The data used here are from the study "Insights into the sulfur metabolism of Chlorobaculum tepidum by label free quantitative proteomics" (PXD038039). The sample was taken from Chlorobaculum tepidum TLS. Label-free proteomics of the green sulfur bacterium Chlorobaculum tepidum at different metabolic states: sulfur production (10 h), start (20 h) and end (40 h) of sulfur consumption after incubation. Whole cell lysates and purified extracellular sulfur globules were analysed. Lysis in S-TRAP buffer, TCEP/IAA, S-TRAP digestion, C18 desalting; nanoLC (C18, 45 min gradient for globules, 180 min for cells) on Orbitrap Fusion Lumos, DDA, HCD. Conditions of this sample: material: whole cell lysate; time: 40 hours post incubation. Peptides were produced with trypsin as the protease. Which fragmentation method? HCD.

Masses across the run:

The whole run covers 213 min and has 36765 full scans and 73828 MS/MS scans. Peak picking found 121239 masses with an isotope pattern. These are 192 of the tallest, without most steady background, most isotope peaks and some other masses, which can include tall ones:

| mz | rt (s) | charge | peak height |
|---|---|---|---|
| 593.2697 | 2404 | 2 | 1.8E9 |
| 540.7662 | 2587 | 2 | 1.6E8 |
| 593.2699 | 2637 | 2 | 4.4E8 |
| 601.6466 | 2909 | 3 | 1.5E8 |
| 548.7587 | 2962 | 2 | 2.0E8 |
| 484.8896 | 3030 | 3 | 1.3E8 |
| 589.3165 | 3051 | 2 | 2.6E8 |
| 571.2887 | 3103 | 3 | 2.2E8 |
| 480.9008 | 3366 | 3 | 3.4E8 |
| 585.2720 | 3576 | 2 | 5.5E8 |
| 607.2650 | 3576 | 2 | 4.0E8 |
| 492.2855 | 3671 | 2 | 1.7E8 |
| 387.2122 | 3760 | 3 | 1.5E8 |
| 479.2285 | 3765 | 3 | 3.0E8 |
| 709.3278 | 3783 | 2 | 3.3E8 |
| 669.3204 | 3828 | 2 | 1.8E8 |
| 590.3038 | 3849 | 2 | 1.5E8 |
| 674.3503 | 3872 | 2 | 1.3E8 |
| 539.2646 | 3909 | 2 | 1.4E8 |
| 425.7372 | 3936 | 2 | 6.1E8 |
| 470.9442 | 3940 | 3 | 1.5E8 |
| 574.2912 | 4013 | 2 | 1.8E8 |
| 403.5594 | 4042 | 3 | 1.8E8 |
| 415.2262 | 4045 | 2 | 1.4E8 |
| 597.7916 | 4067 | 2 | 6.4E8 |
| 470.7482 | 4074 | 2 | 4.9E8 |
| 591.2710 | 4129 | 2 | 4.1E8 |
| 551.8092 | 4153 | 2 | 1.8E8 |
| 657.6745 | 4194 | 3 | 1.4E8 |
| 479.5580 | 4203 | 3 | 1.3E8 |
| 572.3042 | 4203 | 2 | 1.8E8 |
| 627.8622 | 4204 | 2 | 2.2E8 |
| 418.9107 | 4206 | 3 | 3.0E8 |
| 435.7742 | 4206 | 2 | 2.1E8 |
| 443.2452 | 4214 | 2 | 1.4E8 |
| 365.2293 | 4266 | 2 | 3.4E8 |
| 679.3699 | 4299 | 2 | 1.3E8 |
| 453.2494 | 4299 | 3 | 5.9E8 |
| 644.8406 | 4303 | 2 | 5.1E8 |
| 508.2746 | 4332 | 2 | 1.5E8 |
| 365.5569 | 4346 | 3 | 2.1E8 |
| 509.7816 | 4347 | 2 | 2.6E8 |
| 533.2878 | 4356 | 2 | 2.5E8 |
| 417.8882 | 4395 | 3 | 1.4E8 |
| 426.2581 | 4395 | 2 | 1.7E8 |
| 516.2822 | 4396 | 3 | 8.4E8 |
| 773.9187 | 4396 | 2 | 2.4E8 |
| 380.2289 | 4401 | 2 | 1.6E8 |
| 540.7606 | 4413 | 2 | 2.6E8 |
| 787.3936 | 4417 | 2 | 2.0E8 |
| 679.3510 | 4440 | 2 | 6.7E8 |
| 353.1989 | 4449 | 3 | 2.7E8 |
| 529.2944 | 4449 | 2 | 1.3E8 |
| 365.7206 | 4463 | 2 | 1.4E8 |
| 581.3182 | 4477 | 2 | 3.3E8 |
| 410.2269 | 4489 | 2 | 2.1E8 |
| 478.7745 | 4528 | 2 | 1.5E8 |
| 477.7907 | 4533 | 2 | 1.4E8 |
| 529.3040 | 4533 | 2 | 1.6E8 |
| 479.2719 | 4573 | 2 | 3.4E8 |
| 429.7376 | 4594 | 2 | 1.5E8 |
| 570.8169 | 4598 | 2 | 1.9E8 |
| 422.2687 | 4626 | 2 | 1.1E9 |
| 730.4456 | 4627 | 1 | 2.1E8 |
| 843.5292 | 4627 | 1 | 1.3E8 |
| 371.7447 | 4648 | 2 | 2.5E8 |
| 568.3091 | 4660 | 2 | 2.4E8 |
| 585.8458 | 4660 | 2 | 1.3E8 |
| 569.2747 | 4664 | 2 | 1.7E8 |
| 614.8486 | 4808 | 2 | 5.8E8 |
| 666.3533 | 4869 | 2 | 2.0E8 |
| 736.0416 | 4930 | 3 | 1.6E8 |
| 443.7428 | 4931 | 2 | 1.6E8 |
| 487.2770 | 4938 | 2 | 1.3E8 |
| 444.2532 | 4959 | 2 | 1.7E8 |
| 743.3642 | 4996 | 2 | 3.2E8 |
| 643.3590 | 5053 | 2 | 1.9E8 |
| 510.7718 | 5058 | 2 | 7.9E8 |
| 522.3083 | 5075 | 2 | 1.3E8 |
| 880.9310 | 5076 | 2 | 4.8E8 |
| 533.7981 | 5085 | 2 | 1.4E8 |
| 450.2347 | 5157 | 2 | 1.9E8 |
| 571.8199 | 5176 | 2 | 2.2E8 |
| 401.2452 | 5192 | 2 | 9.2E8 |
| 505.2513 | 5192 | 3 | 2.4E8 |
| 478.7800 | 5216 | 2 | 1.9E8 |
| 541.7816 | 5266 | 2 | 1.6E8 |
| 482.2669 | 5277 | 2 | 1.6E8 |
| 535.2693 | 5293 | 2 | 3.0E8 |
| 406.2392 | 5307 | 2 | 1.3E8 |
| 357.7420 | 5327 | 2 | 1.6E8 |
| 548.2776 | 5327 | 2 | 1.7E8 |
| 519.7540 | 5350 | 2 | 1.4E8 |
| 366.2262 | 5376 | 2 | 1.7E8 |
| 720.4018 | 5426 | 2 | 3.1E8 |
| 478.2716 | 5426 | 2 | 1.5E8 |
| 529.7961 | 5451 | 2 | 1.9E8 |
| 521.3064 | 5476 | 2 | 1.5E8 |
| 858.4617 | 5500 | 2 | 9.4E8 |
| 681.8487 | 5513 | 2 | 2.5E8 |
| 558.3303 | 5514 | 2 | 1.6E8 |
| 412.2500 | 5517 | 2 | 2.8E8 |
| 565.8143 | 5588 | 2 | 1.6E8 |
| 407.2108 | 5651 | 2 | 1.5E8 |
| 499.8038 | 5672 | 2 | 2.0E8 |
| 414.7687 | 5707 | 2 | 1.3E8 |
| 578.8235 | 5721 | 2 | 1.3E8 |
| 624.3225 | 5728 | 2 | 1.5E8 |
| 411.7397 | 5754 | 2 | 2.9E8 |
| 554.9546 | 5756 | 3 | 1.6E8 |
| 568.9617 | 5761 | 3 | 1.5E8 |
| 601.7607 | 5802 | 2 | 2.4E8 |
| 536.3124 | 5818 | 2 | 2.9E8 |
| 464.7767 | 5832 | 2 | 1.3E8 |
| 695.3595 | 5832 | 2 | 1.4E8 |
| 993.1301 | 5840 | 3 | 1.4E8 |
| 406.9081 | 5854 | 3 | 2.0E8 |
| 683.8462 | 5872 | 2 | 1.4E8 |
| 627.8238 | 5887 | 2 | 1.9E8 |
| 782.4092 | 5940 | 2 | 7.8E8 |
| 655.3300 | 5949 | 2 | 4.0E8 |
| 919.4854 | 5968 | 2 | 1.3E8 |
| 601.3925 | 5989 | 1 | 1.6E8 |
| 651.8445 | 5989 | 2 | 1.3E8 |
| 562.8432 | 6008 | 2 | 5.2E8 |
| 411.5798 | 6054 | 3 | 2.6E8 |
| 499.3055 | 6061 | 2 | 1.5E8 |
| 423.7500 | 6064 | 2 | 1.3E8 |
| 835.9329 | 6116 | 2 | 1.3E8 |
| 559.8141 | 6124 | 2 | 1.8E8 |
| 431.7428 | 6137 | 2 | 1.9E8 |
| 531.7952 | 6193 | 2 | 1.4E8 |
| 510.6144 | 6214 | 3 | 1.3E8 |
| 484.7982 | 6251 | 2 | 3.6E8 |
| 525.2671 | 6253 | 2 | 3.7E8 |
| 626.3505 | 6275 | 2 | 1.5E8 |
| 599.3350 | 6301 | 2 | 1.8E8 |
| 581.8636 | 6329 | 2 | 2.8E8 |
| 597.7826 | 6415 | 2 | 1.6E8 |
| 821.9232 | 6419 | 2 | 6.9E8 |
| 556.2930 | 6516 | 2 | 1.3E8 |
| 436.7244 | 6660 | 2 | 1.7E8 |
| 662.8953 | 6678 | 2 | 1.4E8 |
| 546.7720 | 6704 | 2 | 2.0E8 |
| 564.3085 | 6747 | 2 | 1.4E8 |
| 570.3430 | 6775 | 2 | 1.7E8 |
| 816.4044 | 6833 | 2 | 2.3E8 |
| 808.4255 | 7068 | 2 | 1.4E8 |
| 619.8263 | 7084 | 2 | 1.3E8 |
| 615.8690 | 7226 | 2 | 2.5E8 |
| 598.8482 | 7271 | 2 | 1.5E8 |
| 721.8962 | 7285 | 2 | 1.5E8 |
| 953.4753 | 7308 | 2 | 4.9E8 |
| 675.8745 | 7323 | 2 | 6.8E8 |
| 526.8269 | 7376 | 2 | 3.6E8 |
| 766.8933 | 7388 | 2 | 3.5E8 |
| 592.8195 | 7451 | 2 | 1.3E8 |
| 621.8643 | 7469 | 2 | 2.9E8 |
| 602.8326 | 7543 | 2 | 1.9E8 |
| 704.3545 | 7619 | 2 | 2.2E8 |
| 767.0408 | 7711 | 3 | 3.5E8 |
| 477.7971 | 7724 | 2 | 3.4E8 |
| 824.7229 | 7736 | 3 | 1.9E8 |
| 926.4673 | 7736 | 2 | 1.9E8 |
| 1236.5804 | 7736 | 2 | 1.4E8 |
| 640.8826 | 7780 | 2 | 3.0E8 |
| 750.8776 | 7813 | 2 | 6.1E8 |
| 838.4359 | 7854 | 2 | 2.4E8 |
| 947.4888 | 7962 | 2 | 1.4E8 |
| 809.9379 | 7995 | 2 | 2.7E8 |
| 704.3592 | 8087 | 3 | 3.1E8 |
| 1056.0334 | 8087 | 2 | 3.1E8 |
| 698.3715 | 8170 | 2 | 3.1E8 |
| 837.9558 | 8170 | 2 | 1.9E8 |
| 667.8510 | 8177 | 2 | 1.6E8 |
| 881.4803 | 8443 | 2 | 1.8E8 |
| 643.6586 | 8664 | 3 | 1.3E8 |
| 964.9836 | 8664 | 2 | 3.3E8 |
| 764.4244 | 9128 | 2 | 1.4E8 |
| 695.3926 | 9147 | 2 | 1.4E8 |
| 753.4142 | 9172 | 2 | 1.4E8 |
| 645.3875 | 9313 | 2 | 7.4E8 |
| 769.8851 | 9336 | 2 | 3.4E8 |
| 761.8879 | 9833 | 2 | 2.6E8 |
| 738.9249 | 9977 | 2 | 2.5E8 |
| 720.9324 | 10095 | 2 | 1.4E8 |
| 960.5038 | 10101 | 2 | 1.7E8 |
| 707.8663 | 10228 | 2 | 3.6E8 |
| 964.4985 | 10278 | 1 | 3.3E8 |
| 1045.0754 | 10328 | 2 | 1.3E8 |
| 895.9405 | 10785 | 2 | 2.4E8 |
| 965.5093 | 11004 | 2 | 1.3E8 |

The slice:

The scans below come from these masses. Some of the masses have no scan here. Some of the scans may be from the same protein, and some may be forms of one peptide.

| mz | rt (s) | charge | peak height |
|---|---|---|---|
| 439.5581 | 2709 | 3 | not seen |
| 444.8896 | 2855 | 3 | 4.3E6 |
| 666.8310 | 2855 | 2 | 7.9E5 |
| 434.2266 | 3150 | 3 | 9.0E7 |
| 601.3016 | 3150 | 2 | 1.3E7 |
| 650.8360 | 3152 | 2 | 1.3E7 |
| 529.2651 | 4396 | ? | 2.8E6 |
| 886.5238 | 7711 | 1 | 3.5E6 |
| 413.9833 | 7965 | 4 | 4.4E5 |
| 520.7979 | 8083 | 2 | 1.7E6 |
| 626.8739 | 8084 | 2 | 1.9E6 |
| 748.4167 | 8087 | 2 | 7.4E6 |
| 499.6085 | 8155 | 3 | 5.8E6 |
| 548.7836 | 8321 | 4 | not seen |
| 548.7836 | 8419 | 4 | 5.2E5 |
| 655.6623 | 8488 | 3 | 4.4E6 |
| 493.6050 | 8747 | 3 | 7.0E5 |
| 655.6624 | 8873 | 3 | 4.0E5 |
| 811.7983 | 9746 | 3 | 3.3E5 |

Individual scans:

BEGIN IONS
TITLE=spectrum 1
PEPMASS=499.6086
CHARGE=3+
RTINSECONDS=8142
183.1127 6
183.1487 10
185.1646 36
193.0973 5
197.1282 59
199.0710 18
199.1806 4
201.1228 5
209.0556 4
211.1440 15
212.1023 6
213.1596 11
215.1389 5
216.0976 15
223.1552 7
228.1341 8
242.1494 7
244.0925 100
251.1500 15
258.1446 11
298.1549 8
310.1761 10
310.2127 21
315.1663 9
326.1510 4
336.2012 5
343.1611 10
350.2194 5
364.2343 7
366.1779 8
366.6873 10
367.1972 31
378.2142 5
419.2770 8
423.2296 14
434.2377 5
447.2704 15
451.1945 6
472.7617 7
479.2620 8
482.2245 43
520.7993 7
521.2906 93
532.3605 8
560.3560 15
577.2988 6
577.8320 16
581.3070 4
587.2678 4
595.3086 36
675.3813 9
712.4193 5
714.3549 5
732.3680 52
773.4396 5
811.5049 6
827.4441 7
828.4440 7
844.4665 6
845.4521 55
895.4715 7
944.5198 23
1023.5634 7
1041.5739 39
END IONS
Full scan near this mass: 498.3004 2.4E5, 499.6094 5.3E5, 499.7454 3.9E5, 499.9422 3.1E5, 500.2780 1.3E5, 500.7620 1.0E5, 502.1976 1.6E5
Annotated peaks:
183.1487 → int(LP-CO)
185.1646 → int(VL-CO)
197.1282 → int(PV)
211.1440 → int(LP)
213.1596 → int(VL)
216.0976 → a3
223.1552 → int(LH-CO)
228.1341 → int(GAV)
244.0925 → b3
251.1500 → int(LH)
298.1549 → y5(2+)
310.1761 → y2
310.2127 → int(VLP)
315.1663 → a4
343.1611 → b4
350.2194 → int(VLH)
364.2343 → int(LHL)
366.1779 → int(HLN[Deamidated])
366.6873 → y6(2+)
367.1972 → y3
423.2296 → y7(2+)
447.2704 → int(PVLH)
472.7617 → y8(2+)
479.2620 → int(LHLN[Deamidated])
482.2245 → y4
521.2906 → y9(2+)
560.3560 → int(PVLHL)
577.8320 → y10(2+)
595.3086 → y5
675.3813 → int(PVLHLN[Deamidated])
732.3680 → y6
845.4521 → y7
944.5198 → y8
1041.5739 → y9
Match: DGAVLPVLHLN[Deamidated]GYK [0.99]
Source protein: Probable phosphoketolase (CT1524, Q8KCA0)

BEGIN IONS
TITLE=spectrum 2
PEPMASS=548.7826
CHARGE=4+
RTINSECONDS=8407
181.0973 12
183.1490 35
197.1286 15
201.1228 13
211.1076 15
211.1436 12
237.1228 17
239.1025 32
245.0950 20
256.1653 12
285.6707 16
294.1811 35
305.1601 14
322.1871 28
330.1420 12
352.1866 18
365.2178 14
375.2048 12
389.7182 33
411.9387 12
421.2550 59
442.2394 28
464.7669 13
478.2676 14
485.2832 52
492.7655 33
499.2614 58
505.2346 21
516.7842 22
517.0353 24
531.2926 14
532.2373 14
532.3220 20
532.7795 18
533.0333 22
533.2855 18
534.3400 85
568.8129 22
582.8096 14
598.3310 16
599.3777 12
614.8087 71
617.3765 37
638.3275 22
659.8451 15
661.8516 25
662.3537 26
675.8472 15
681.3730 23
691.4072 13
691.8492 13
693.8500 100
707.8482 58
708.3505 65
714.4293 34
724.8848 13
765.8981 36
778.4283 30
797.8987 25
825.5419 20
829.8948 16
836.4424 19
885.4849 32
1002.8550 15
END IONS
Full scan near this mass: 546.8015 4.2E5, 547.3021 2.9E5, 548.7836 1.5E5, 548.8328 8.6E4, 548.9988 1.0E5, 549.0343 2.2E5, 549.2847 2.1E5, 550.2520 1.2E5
Annotated peaks:
305.1601 → y2-NH3
322.1871 → y2
389.7182 → y6(2+)
421.2550 → y3
442.2394 → b4
492.7655 → b9(2+)
499.2614 → b5
532.7795 → b10-NH3(2+)
533.2855 → b10-NH3(2+) iso1
534.3400 → y4
598.3310 → b6
614.8087 → b11(2+)
617.3765 → y5-CH4SO
681.3730 → y5
707.8482 → b12(2+)
708.3505 → b12(2+) iso1
714.4293 → y6-CH4SO
765.8981 → y12-CH4SO(2+)
778.4283 → y6
797.8987 → y12(2+)
829.8948 → b14(2+)
Match: ARVDGVTERPM[Oxidation]WPM[Oxidation]IVFR [0.99]
Source protein: Probable phosphoketolase (CT1524, Q8KCA0)

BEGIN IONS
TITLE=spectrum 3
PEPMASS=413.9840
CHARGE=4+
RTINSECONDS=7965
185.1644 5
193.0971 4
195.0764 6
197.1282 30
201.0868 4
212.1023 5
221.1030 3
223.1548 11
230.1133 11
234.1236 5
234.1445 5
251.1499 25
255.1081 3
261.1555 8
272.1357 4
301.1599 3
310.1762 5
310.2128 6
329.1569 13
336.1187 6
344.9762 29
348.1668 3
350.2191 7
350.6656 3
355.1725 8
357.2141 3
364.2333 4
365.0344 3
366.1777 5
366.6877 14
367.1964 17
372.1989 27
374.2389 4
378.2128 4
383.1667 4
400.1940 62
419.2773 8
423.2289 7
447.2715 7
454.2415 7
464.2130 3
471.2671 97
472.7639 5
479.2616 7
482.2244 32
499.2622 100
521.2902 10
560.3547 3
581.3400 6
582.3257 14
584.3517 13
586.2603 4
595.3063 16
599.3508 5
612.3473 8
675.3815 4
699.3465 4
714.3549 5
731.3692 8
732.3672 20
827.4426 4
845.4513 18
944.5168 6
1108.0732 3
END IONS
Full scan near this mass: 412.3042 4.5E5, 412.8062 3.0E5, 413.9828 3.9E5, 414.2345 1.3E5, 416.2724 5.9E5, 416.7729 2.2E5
Relative to scan 1, the neutral mass is about 156.10 Da heavier. Shared peaks include scan 1's y5, y6, y6(2+), y7, y7(2+), y8, y8(2+) and y9(2+). Moved by the same mass: that scan's b3 to 400.1940 (b4 here), b4 to 499.2622 (b5 here).
Annotated peaks:
197.1282 → int(PV)
223.1548 → int(LH-CO)
251.1499 → int(LH)
255.1081 → b2-NH3
272.1357 → b2
301.1599 → a3
310.1762 → y2
310.2128 → int(VLP)
329.1569 → b3
336.1187 → int(N[Deamidated]GY)
350.2191 → int(VLH)
364.2333 → int(LHL)
366.1777 → int(HLN[Deamidated])
366.6877 → y6(2+)
367.1964 → y3
372.1989 → a4
383.1667 → b4-NH3
400.1940 → b4
423.2289 → y7(2+)
447.2715 → int(PVLH)
464.2130 → y4-H2O
471.2671 → a5
472.7639 → y8(2+)
479.2616 → int(LHLN[Deamidated])
482.2244 → y4
499.2622 → b5
521.2902 → y9(2+)
560.3547 → int(PVLHL)
584.3517 → a6
595.3063 → y5
612.3473 → b6
675.3815 → int(PVLHLN[Deamidated])
732.3672 → y6
845.4513 → y7
944.5168 → y8
Match: RDGAVLPVLHLN[Deamidated]GYK [0.99]
Source protein: Probable phosphoketolase (CT1524, Q8KCA0)

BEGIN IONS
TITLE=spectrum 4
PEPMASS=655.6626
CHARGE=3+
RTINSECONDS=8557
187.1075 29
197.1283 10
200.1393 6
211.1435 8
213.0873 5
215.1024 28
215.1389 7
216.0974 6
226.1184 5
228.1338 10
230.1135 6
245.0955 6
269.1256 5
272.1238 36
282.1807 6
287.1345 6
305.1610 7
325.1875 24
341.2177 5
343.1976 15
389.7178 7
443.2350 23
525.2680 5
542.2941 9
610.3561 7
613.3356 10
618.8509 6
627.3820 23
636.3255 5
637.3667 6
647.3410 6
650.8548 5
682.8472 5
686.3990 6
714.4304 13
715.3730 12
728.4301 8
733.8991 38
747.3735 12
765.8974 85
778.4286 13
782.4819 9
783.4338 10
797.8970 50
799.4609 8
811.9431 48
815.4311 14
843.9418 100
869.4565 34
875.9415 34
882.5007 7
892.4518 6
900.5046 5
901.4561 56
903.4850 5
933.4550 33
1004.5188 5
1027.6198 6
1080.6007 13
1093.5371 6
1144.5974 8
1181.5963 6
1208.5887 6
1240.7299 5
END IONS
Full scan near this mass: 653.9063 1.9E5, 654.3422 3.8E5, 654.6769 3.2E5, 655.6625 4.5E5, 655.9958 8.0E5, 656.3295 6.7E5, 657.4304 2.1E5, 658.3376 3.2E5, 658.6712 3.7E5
Relative to scan 2, the neutral mass is about 227.14 Da lighter. Recurring here: scan 2's y6, y6(2+) and y12(2+). Moved by the same mass: that scan's b4 to 215.1024 (b2 here), b5 to 272.1238 (b3 here).
Annotated peaks:
187.1075 → a2
215.1024 → b2
272.1238 → b3
305.1610 → y2-NH3
389.7178 → y6(2+)
650.8548 → y10-CH4SO(2+)
682.8472 → y10(2+)
714.4304 → y6-CH4SO
715.3730 → y11-CH4SO(2+)
747.3735 → y11(2+)
765.8974 → y12-CH4SO(2+)
778.4286 → y6
797.8970 → y12(2+)
843.9418 → y14-CH4SO(2+)
875.9415 → y14(2+)
900.5046 → y7-CH4SO
901.4561 → y15-CH4SO(2+)
933.4550 → y15(2+)
1144.5974 → y9-CH4SO
1208.5887 → y9
Match: VDGVTERPM[Oxidation]WPM[Oxidation]IVFR [0.99]
Source protein: Probable phosphoketolase (CT1524, Q8KCA0)

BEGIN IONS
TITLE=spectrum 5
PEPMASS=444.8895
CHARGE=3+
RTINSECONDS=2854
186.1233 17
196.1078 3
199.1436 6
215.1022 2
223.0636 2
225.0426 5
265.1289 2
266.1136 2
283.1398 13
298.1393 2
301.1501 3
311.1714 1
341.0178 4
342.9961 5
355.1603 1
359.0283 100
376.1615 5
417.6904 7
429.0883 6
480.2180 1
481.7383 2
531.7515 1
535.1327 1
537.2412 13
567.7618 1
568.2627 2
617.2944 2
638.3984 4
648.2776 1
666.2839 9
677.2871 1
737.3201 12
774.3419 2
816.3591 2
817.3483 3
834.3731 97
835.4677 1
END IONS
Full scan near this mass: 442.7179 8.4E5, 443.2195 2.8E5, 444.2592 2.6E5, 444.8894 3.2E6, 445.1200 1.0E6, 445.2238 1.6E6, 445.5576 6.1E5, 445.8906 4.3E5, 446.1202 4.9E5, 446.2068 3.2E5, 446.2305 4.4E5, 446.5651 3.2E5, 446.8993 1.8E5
Annotated peaks:
186.1233 → int(GK)
199.1436 → b2
215.1022 → int(VD)
298.1393 → int(PAE)
301.1501 → int(DGK)
355.1603 → int(PAEG)
376.1615 → y2-NH3
417.6904 → y7(2+)
480.2180 → y3
481.7383 → y8(2+)
537.2412 → y4
567.7618 → y10(2+)
617.2944 → y11(2+)
648.2776 → y5-H2O
666.2839 → y5
737.3201 → y6
816.3591 → y7-H2O
817.3483 → y7-NH3
834.3731 → y7
Match: VVDGKPAEGSW[Dioxidation]R [0.90]
Source protein: Probable phosphoketolase (CT1524, Q8KCA0)

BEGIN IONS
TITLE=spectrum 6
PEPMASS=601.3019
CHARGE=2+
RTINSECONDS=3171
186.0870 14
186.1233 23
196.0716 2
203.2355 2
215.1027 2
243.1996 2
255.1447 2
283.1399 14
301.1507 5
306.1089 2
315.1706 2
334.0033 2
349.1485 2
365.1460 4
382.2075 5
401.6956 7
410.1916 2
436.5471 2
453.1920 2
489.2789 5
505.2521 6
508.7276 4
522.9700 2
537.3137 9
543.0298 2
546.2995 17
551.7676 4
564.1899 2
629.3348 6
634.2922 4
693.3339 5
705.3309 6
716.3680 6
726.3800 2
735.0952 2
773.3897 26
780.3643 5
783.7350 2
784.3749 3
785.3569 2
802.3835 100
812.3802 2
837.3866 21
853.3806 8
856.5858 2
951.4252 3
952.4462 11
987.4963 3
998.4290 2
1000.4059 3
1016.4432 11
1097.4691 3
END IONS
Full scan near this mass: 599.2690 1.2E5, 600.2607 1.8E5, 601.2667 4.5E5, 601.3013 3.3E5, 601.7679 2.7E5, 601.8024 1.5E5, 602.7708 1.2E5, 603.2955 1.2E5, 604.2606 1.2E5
Annotated peaks:
215.1027 → b2
301.1507 → int(DGK)
382.2075 → b4-H2O
401.6956 → y7(2+)
505.2521 → y4
551.7676 → y10(2+)
634.2922 → y5
705.3309 → y6
784.3749 → y7-H2O
785.3569 → y7-NH3
802.3835 → y7
987.4963 → y9
Match: VDGKPAEGSWR [0.99]
Source protein: Probable phosphoketolase (CT1524, Q8KCA0)

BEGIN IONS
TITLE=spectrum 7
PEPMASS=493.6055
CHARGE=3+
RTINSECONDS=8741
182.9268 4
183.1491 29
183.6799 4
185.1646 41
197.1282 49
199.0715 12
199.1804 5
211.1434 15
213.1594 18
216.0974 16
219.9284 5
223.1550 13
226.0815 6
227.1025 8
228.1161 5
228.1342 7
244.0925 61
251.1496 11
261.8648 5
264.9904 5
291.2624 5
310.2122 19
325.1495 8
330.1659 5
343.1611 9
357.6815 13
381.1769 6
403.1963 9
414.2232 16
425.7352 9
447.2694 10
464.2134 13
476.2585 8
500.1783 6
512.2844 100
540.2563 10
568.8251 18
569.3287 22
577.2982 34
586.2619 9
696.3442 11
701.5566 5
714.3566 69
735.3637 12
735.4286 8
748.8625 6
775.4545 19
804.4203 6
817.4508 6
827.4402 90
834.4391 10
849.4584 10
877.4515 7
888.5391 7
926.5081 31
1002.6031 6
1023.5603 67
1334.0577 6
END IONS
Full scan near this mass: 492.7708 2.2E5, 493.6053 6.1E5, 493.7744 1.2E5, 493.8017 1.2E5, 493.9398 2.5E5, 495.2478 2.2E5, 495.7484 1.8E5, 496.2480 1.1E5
Against scan 1, this peptide measures about 18.01 Da lighter. The peaks in common include scan 1's b3 and b4. Shifted by that mass, divided by the ion's charge: that scan's y4 to 464.2134, y5 to 577.2982, y6 to 714.3566, y6(2+) to 357.6815, y7 to 827.4402.
Annotated peaks:
183.1491 → int(LP-CO)
185.1646 → int(VL-CO)
197.1282 → int(PV)
211.1434 → int(LP)
213.1594 → int(VL)
216.0974 → a3
223.1550 → int(LH-CO)
226.0815 → b3-H2O
228.1342 → int(GAV)
244.0925 → b3
251.1496 → int(LH)
310.2122 → int(VLP)
325.1495 → b4-H2O
343.1611 → b4
357.6815 → y6(2+)
414.2232 → y7(2+)
447.2694 → int(PVLH)
464.2134 → y4
512.2844 → y9(2+)
568.8251 → y10(2+)
569.3287 → y10(2+) iso1
577.2982 → y5
714.3566 → y6
827.4402 → y7
926.5081 → y8
1023.5603 → y9
Match: DGAVLPVLHLN[Ammonia-loss]GYK [0.70] / other [0.30]
Source protein: Probable phosphoketolase (CT1524, Q8KCA0), if the peptide is right

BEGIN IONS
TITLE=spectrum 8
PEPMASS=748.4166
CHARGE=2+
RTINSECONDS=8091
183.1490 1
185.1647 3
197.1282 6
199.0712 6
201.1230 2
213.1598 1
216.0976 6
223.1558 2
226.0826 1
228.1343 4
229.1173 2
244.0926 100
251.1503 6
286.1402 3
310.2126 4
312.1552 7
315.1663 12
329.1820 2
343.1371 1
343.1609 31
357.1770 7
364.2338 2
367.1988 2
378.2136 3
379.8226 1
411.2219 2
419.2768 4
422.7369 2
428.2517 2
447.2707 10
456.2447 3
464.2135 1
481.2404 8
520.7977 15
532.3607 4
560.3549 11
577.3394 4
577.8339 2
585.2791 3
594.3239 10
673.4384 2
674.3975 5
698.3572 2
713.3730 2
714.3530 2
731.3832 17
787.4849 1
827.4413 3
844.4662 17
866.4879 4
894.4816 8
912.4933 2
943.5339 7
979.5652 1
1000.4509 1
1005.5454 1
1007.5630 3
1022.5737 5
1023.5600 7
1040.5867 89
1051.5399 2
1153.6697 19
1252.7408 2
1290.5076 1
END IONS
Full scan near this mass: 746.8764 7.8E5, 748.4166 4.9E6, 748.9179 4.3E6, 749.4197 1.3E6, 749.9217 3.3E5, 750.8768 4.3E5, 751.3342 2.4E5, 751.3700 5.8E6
Against scan 1, this peptide measures about 0.99 Da lighter. Recurring here: scan 1's b3, b4 and y3. Shifted by that mass, divided by the ion's charge: scan 1's y4 to 481.2404, y5 to 594.3239, y6 to 731.3832, y7 to 844.4662, y7(2+) to 422.7369.
Annotated peaks:
185.1647 → int(VL-CO)
197.1282 → int(PV)
213.1598 → int(VL)
216.0976 → a3
223.1558 → int(LH-CO)
226.0826 → b3-H2O
228.1343 → int(LN)
244.0926 → b3
251.1503 → int(LH)
310.2126 → int(VLP)
315.1663 → a4
343.1609 → b4
364.2338 → int(LHL)
367.1988 → y3
422.7369 → y7(2+)
428.2517 → a5
447.2707 → int(PVLH)
456.2447 → b5
464.2135 → y4-NH3
481.2404 → y4
520.7977 → y9(2+)
560.3549 → int(PVLHL)
577.3394 → y10(2+)
594.3239 → y5
674.3975 → int(PVLHLN)
714.3530 → y6-NH3
731.3832 → y6
827.4413 → y7-NH3
844.4662 → y7
943.5339 → y8
1023.5600 → y9-NH3
1040.5867 → y9
1153.6697 → y10
1252.7408 → y11
Match: DGAVLPVLHLNGYK [0.99]
Source protein: Probable phosphoketolase (CT1524, Q8KCA0)

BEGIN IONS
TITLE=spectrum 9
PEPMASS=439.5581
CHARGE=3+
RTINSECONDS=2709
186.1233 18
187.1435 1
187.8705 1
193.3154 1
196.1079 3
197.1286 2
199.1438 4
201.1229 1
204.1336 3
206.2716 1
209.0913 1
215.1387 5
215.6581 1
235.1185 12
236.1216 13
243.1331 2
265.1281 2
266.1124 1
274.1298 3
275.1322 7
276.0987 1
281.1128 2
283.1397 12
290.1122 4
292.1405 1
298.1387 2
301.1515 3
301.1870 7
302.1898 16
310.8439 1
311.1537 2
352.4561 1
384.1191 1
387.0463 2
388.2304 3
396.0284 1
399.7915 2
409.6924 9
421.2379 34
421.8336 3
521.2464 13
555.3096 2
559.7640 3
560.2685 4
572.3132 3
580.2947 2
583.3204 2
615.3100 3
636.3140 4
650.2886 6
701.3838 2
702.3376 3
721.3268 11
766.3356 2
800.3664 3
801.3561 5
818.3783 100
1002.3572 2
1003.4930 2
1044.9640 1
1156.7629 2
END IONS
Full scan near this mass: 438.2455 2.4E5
Compared with scan 5, the neutral mass is about 15.99 Da lighter. Shared peaks include that scan's b2. Moved by the same mass, divided by the ion's charge: scan 5's y4 to 521.2464, y5 to 650.2886, y6 to 721.3268, y7 to 818.3783, y7(2+) to 409.6924.
Annotated peaks:
186.1233 → int(GK)
199.1438 → b2
290.1122 → int(SW[Oxidation])
298.1387 → int(PAE)
301.1515 → int(DGK)
409.6924 → y7(2+)
521.2464 → y4
559.7640 → y10(2+)
560.2685 → y10(2+) iso1
650.2886 → y5
721.3268 → y6
800.3664 → y7-H2O
801.3561 → y7-NH3
818.3783 → y7
1003.4930 → y9
Match: VVDGKPAEGSW[Oxidation]R [0.70] / other [0.30]
Source protein: Probable phosphoketolase (CT1524, Q8KCA0), if the peptide is right

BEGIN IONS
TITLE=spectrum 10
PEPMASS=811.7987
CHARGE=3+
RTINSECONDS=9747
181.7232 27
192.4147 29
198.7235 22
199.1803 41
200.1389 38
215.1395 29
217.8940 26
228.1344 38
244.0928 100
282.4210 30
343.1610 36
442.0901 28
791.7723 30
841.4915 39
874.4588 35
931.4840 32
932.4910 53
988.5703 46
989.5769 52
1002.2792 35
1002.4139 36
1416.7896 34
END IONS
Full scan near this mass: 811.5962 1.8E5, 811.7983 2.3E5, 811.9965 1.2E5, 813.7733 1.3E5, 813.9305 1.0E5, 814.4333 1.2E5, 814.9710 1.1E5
Annotated peaks:
228.1344 → int(GAV)
244.0928 → b3
343.1610 → b4
841.4915 → y8
988.5703 → y18(2+)
1416.7896 → y13
Match: DGAVLPVLHLNGYKIANPTVLAR isolated at M+2 [0.60] / other [0.40]
Source protein: Probable phosphoketolase (CT1524, Q8KCA0), if the peptide is right

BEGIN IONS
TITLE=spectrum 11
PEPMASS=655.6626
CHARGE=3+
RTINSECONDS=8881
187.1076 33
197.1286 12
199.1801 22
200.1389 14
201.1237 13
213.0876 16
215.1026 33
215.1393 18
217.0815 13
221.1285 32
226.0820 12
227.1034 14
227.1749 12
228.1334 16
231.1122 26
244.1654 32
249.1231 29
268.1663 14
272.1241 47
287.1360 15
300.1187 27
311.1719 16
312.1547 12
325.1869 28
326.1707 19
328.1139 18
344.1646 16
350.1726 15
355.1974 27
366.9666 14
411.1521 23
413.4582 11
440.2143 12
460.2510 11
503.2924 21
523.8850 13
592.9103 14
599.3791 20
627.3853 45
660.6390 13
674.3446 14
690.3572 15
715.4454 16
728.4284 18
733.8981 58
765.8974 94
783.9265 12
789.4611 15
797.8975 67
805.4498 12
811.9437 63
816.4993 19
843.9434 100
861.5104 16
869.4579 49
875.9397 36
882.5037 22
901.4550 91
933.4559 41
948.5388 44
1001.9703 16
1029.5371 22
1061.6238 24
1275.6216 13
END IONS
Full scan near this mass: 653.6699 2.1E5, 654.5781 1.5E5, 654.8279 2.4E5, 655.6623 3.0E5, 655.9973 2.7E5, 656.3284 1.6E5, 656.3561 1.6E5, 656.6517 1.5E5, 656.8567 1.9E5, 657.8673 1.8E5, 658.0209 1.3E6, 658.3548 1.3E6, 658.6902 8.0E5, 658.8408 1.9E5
The same precursor as scan 4, but 5 min later. Recurring here: scan 4's b2, b3, y12(2+), y14(2+) and y15(2+).
Annotated peaks:
187.1076 → a2
215.1026 → b2
272.1241 → b3
674.3446 → y10-NH3(2+)
765.8974 → y12-CH4SO(2+)
797.8975 → y12(2+)
843.9434 → y14-CH4SO(2+)
875.9397 → y14(2+)
901.4550 → y15-CH4SO(2+)
933.4559 → y15(2+)
Match: VDGVTERPM[Oxidation]WPM[Oxidation]IVFR [0.90]
Source protein: Probable phosphoketolase (CT1524, Q8KCA0)
Further peaks fit a co-eluting peptide: FTISYVLIEPK/2 at m/z 655.37, with y2 244.1654, b2 249.1231, y5 599.3791, y7 861.5104, y8 948.5388, y9 1061.6238

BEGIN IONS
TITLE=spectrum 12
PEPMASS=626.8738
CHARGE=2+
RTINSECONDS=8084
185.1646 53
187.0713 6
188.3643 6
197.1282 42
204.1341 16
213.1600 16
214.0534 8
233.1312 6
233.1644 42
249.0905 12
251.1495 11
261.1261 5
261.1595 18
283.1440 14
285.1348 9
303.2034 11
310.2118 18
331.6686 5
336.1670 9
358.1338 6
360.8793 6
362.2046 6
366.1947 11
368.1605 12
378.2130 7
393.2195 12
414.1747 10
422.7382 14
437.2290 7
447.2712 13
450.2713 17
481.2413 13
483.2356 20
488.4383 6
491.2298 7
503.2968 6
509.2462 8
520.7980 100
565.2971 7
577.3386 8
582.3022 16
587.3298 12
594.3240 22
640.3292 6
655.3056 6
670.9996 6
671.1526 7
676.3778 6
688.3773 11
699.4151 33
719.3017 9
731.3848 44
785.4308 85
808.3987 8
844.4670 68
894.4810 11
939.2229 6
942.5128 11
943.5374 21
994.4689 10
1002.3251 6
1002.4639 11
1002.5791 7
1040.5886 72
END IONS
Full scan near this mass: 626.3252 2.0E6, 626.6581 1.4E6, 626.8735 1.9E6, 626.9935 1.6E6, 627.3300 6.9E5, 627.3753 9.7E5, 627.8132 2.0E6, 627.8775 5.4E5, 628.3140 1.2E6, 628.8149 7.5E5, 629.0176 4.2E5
Against scan 8, the neutral mass is about 243.09 Da lighter. Recurring here: that scan's y5, y6, y7, y7(2+), y8, y9, y9(2+) and y10(2+). Moved by the same mass: scan 8's b5 to 213.1600 (b2 here).
Annotated peaks:
185.1646 → a2
197.1282 → int(PV)
213.1600 → b2
251.1495 → int(LH)
310.2118 → b3
366.1947 → y6(2+)
422.7382 → y7(2+)
447.2712 → int(PVLH)
481.2413 → y4
520.7980 → y9(2+)
577.3386 → y10(2+)
594.3240 → y5
731.3848 → y6
844.4670 → y7
943.5374 → y8
1040.5886 → y9
Match: VLPVLHLNGYK [0.99]
Source protein: Probable phosphoketolase (CT1524, Q8KCA0)

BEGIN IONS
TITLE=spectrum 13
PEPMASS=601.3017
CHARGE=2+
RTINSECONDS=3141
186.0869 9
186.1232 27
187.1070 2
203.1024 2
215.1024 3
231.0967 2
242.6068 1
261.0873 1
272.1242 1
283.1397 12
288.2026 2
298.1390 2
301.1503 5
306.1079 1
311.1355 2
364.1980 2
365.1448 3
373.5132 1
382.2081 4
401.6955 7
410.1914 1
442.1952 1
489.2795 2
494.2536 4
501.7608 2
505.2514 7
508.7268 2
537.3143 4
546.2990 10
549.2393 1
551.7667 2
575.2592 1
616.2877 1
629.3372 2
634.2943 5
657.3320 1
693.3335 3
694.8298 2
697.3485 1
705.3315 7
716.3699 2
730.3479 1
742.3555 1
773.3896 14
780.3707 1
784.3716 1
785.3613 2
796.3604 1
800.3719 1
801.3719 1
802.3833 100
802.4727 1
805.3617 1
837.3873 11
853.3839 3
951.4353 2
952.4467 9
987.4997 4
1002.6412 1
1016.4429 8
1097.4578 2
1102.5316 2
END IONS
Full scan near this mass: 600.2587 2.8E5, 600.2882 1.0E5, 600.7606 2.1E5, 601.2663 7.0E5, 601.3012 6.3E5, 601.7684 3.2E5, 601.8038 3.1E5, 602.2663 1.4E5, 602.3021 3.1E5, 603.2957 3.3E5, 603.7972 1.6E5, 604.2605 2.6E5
Same precursor as scan 6. Recurring here: that scan's b2, y4, y5, y6, y7, y7(2+), y9 and y10(2+).
Annotated peaks:
186.1232 → int(GK)
187.1070 → a2
215.1024 → b2
272.1242 → b3
298.1390 → int(PAE)
301.1503 → int(DGK)
382.2081 → b4-H2O
401.6955 → y7(2+)
442.1952 → int(PAEGS)
494.2536 → y9(2+)
505.2514 → y4
551.7667 → y10(2+)
616.2877 → y5-H2O
634.2943 → y5
697.3485 → b7
705.3315 → y6
784.3716 → y7-H2O
785.3613 → y7-NH3
802.3833 → y7
987.4997 → y9
1102.5316 → y10
Match: VDGKPAEGSWR [0.99]
Source protein: Probable phosphoketolase (CT1524, Q8KCA0)

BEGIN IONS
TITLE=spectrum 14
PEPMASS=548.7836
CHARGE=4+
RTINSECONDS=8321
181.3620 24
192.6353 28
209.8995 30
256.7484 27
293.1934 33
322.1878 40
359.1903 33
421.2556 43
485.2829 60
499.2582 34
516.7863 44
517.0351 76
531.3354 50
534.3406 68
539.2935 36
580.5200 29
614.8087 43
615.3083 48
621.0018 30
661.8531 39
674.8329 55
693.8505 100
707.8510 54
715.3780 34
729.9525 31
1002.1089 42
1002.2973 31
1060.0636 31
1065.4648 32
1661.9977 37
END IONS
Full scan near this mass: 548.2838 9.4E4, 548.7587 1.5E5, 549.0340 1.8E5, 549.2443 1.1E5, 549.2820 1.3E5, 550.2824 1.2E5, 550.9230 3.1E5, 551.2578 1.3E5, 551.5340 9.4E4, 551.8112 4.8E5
Same precursor as scan 2. Shared peaks include scan 2's b5, b11(2+), b12(2+), y2, y3 and y4.
Annotated peaks:
322.1878 → y2
421.2556 → y3
499.2582 → b5
534.3406 → y4
614.8087 → b11(2+)
615.3083 → b11(2+) iso1
707.8510 → b12(2+)
Match: ARVDGVTERPM[Oxidation]WPM[Oxidation]IVFR [0.90]
Source protein: Probable phosphoketolase (CT1524, Q8KCA0)

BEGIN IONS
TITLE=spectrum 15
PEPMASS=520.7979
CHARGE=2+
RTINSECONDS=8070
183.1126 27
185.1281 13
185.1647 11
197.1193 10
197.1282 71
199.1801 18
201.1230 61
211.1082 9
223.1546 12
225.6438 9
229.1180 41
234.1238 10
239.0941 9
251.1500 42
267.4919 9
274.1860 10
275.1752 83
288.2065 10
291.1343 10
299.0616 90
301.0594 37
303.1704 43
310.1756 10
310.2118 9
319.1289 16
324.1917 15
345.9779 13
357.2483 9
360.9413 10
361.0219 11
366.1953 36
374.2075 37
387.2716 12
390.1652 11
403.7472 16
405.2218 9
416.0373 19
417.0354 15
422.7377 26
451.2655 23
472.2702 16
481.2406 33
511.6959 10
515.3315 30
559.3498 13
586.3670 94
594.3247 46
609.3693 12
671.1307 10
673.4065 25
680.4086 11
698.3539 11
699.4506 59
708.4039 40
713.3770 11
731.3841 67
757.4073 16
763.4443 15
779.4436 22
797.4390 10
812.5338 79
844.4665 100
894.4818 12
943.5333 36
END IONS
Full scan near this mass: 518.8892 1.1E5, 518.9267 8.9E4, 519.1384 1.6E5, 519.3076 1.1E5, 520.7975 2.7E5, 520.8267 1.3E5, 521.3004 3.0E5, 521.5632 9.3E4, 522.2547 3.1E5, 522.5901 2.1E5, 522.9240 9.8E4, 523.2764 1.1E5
Against scan 12, the neutral mass is about 212.15 Da lighter. The two peak together, so the shorter may have broken off the longer in the ion source. Recurring here: that scan's y4, y5, y6, y6(2+), y7, y7(2+) and y8.
Annotated peaks:
197.1282 → b2
310.1756 → y2
310.2118 → b3
366.1953 → y6(2+)
422.7377 → y7(2+)
472.2702 → y8(2+)
481.2406 → y4
594.3247 → y5
731.3841 → y6
844.4665 → y7
894.4818 → b8
943.5333 → y8
Match: PVLHLNGYK [0.99]
Source protein: Probable phosphoketolase (CT1524, Q8KCA0)

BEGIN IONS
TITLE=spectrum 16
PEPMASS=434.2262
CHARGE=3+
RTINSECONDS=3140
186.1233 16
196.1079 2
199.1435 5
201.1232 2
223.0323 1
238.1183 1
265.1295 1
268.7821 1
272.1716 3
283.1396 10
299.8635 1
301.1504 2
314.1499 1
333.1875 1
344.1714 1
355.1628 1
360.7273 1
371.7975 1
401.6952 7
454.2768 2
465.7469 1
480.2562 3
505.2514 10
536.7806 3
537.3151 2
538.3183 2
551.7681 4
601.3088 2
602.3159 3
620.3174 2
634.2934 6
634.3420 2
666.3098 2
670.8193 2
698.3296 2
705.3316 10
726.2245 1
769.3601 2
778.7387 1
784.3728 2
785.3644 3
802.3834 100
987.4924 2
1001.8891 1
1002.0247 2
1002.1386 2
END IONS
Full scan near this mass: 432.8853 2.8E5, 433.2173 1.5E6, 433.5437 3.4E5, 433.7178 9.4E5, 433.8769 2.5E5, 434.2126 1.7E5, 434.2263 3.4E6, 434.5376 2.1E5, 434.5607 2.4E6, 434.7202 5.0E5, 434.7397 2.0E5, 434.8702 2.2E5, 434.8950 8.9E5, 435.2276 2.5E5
Against scan 5, this peptide measures about 31.99 Da lighter. Shared peaks include that scan's b2. Shifted by that mass, divided by the ion's charge: that scan's y4 to 505.2514, y5 to 634.2934, y6 to 705.3316, y7 to 802.3834, y7(2+) to 401.6952.
Annotated peaks:
186.1233 → int(GK)
199.1435 → b2
301.1504 → int(DGK)
344.1714 → y2-NH3
355.1628 → int(PAEG)
401.6952 → y7(2+)
465.7469 → y8(2+)
505.2514 → y4
551.7681 → y10(2+)
634.2934 → y5
705.3316 → y6
784.3728 → y7-H2O
785.3644 → y7-NH3
802.3834 → y7
987.4924 → y9
Match: VVDGKPAEGSWR [0.99]
Source protein: Probable phosphoketolase (CT1524, Q8KCA0)

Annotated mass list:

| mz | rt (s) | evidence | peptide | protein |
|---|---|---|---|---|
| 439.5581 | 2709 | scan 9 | VVDGKPAEGSW[Oxidation]R (uncertain) | CT1524, if the peptide is right |
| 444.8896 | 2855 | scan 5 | VVDGKPAEGSW[Dioxidation]R | CT1524 |
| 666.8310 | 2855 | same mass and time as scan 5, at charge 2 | VVDGKPAEGSW[Dioxidation]R | CT1524 |
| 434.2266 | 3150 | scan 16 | VVDGKPAEGSWR | CT1524 |
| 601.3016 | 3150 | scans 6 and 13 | VDGKPAEGSWR | CT1524 |
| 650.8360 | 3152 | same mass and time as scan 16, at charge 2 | VVDGKPAEGSWR | CT1524 |
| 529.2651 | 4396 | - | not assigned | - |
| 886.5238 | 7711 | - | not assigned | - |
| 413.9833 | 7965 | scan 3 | RDGAVLPVLHLN[Deamidated]GYK | CT1524 |
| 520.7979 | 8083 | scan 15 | PVLHLNGYK | CT1524 |
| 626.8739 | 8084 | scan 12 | VLPVLHLNGYK | CT1524 |
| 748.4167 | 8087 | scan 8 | DGAVLPVLHLNGYK | CT1524 |
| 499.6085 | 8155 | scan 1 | DGAVLPVLHLN[Deamidated]GYK | CT1524 |
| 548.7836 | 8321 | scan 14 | ARVDGVTERPM[Oxidation]WPM[Oxidation]IVFR | CT1524 |
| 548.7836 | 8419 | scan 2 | ARVDGVTERPM[Oxidation]WPM[Oxidation]IVFR | CT1524 |
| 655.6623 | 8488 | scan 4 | VDGVTERPM[Oxidation]WPM[Oxidation]IVFR | CT1524 |
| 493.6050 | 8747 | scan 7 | DGAVLPVLHLN[Ammonia-loss]GYK (uncertain) | CT1524, if the peptide is right |
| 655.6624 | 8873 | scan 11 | VDGVTERPM[Oxidation]WPM[Oxidation]IVFR | CT1524 |
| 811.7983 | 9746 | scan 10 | DGAVLPVLHLNGYKIANPTVLAR isolated at M+2 (uncertain) | CT1524, if the peptide is right |

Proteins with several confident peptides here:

- Scans 1, 2, 3, 4, 5, 6, 8, 11, 12, 13, 14, 15 and 16: 8 peptides of Probable phosphoketolase (CT1524, Q8KCA0). These scans cover residues 195-209, 268-285 and 295-306 of its 791 residues. Scans 7, 9 and 10 may belong here too.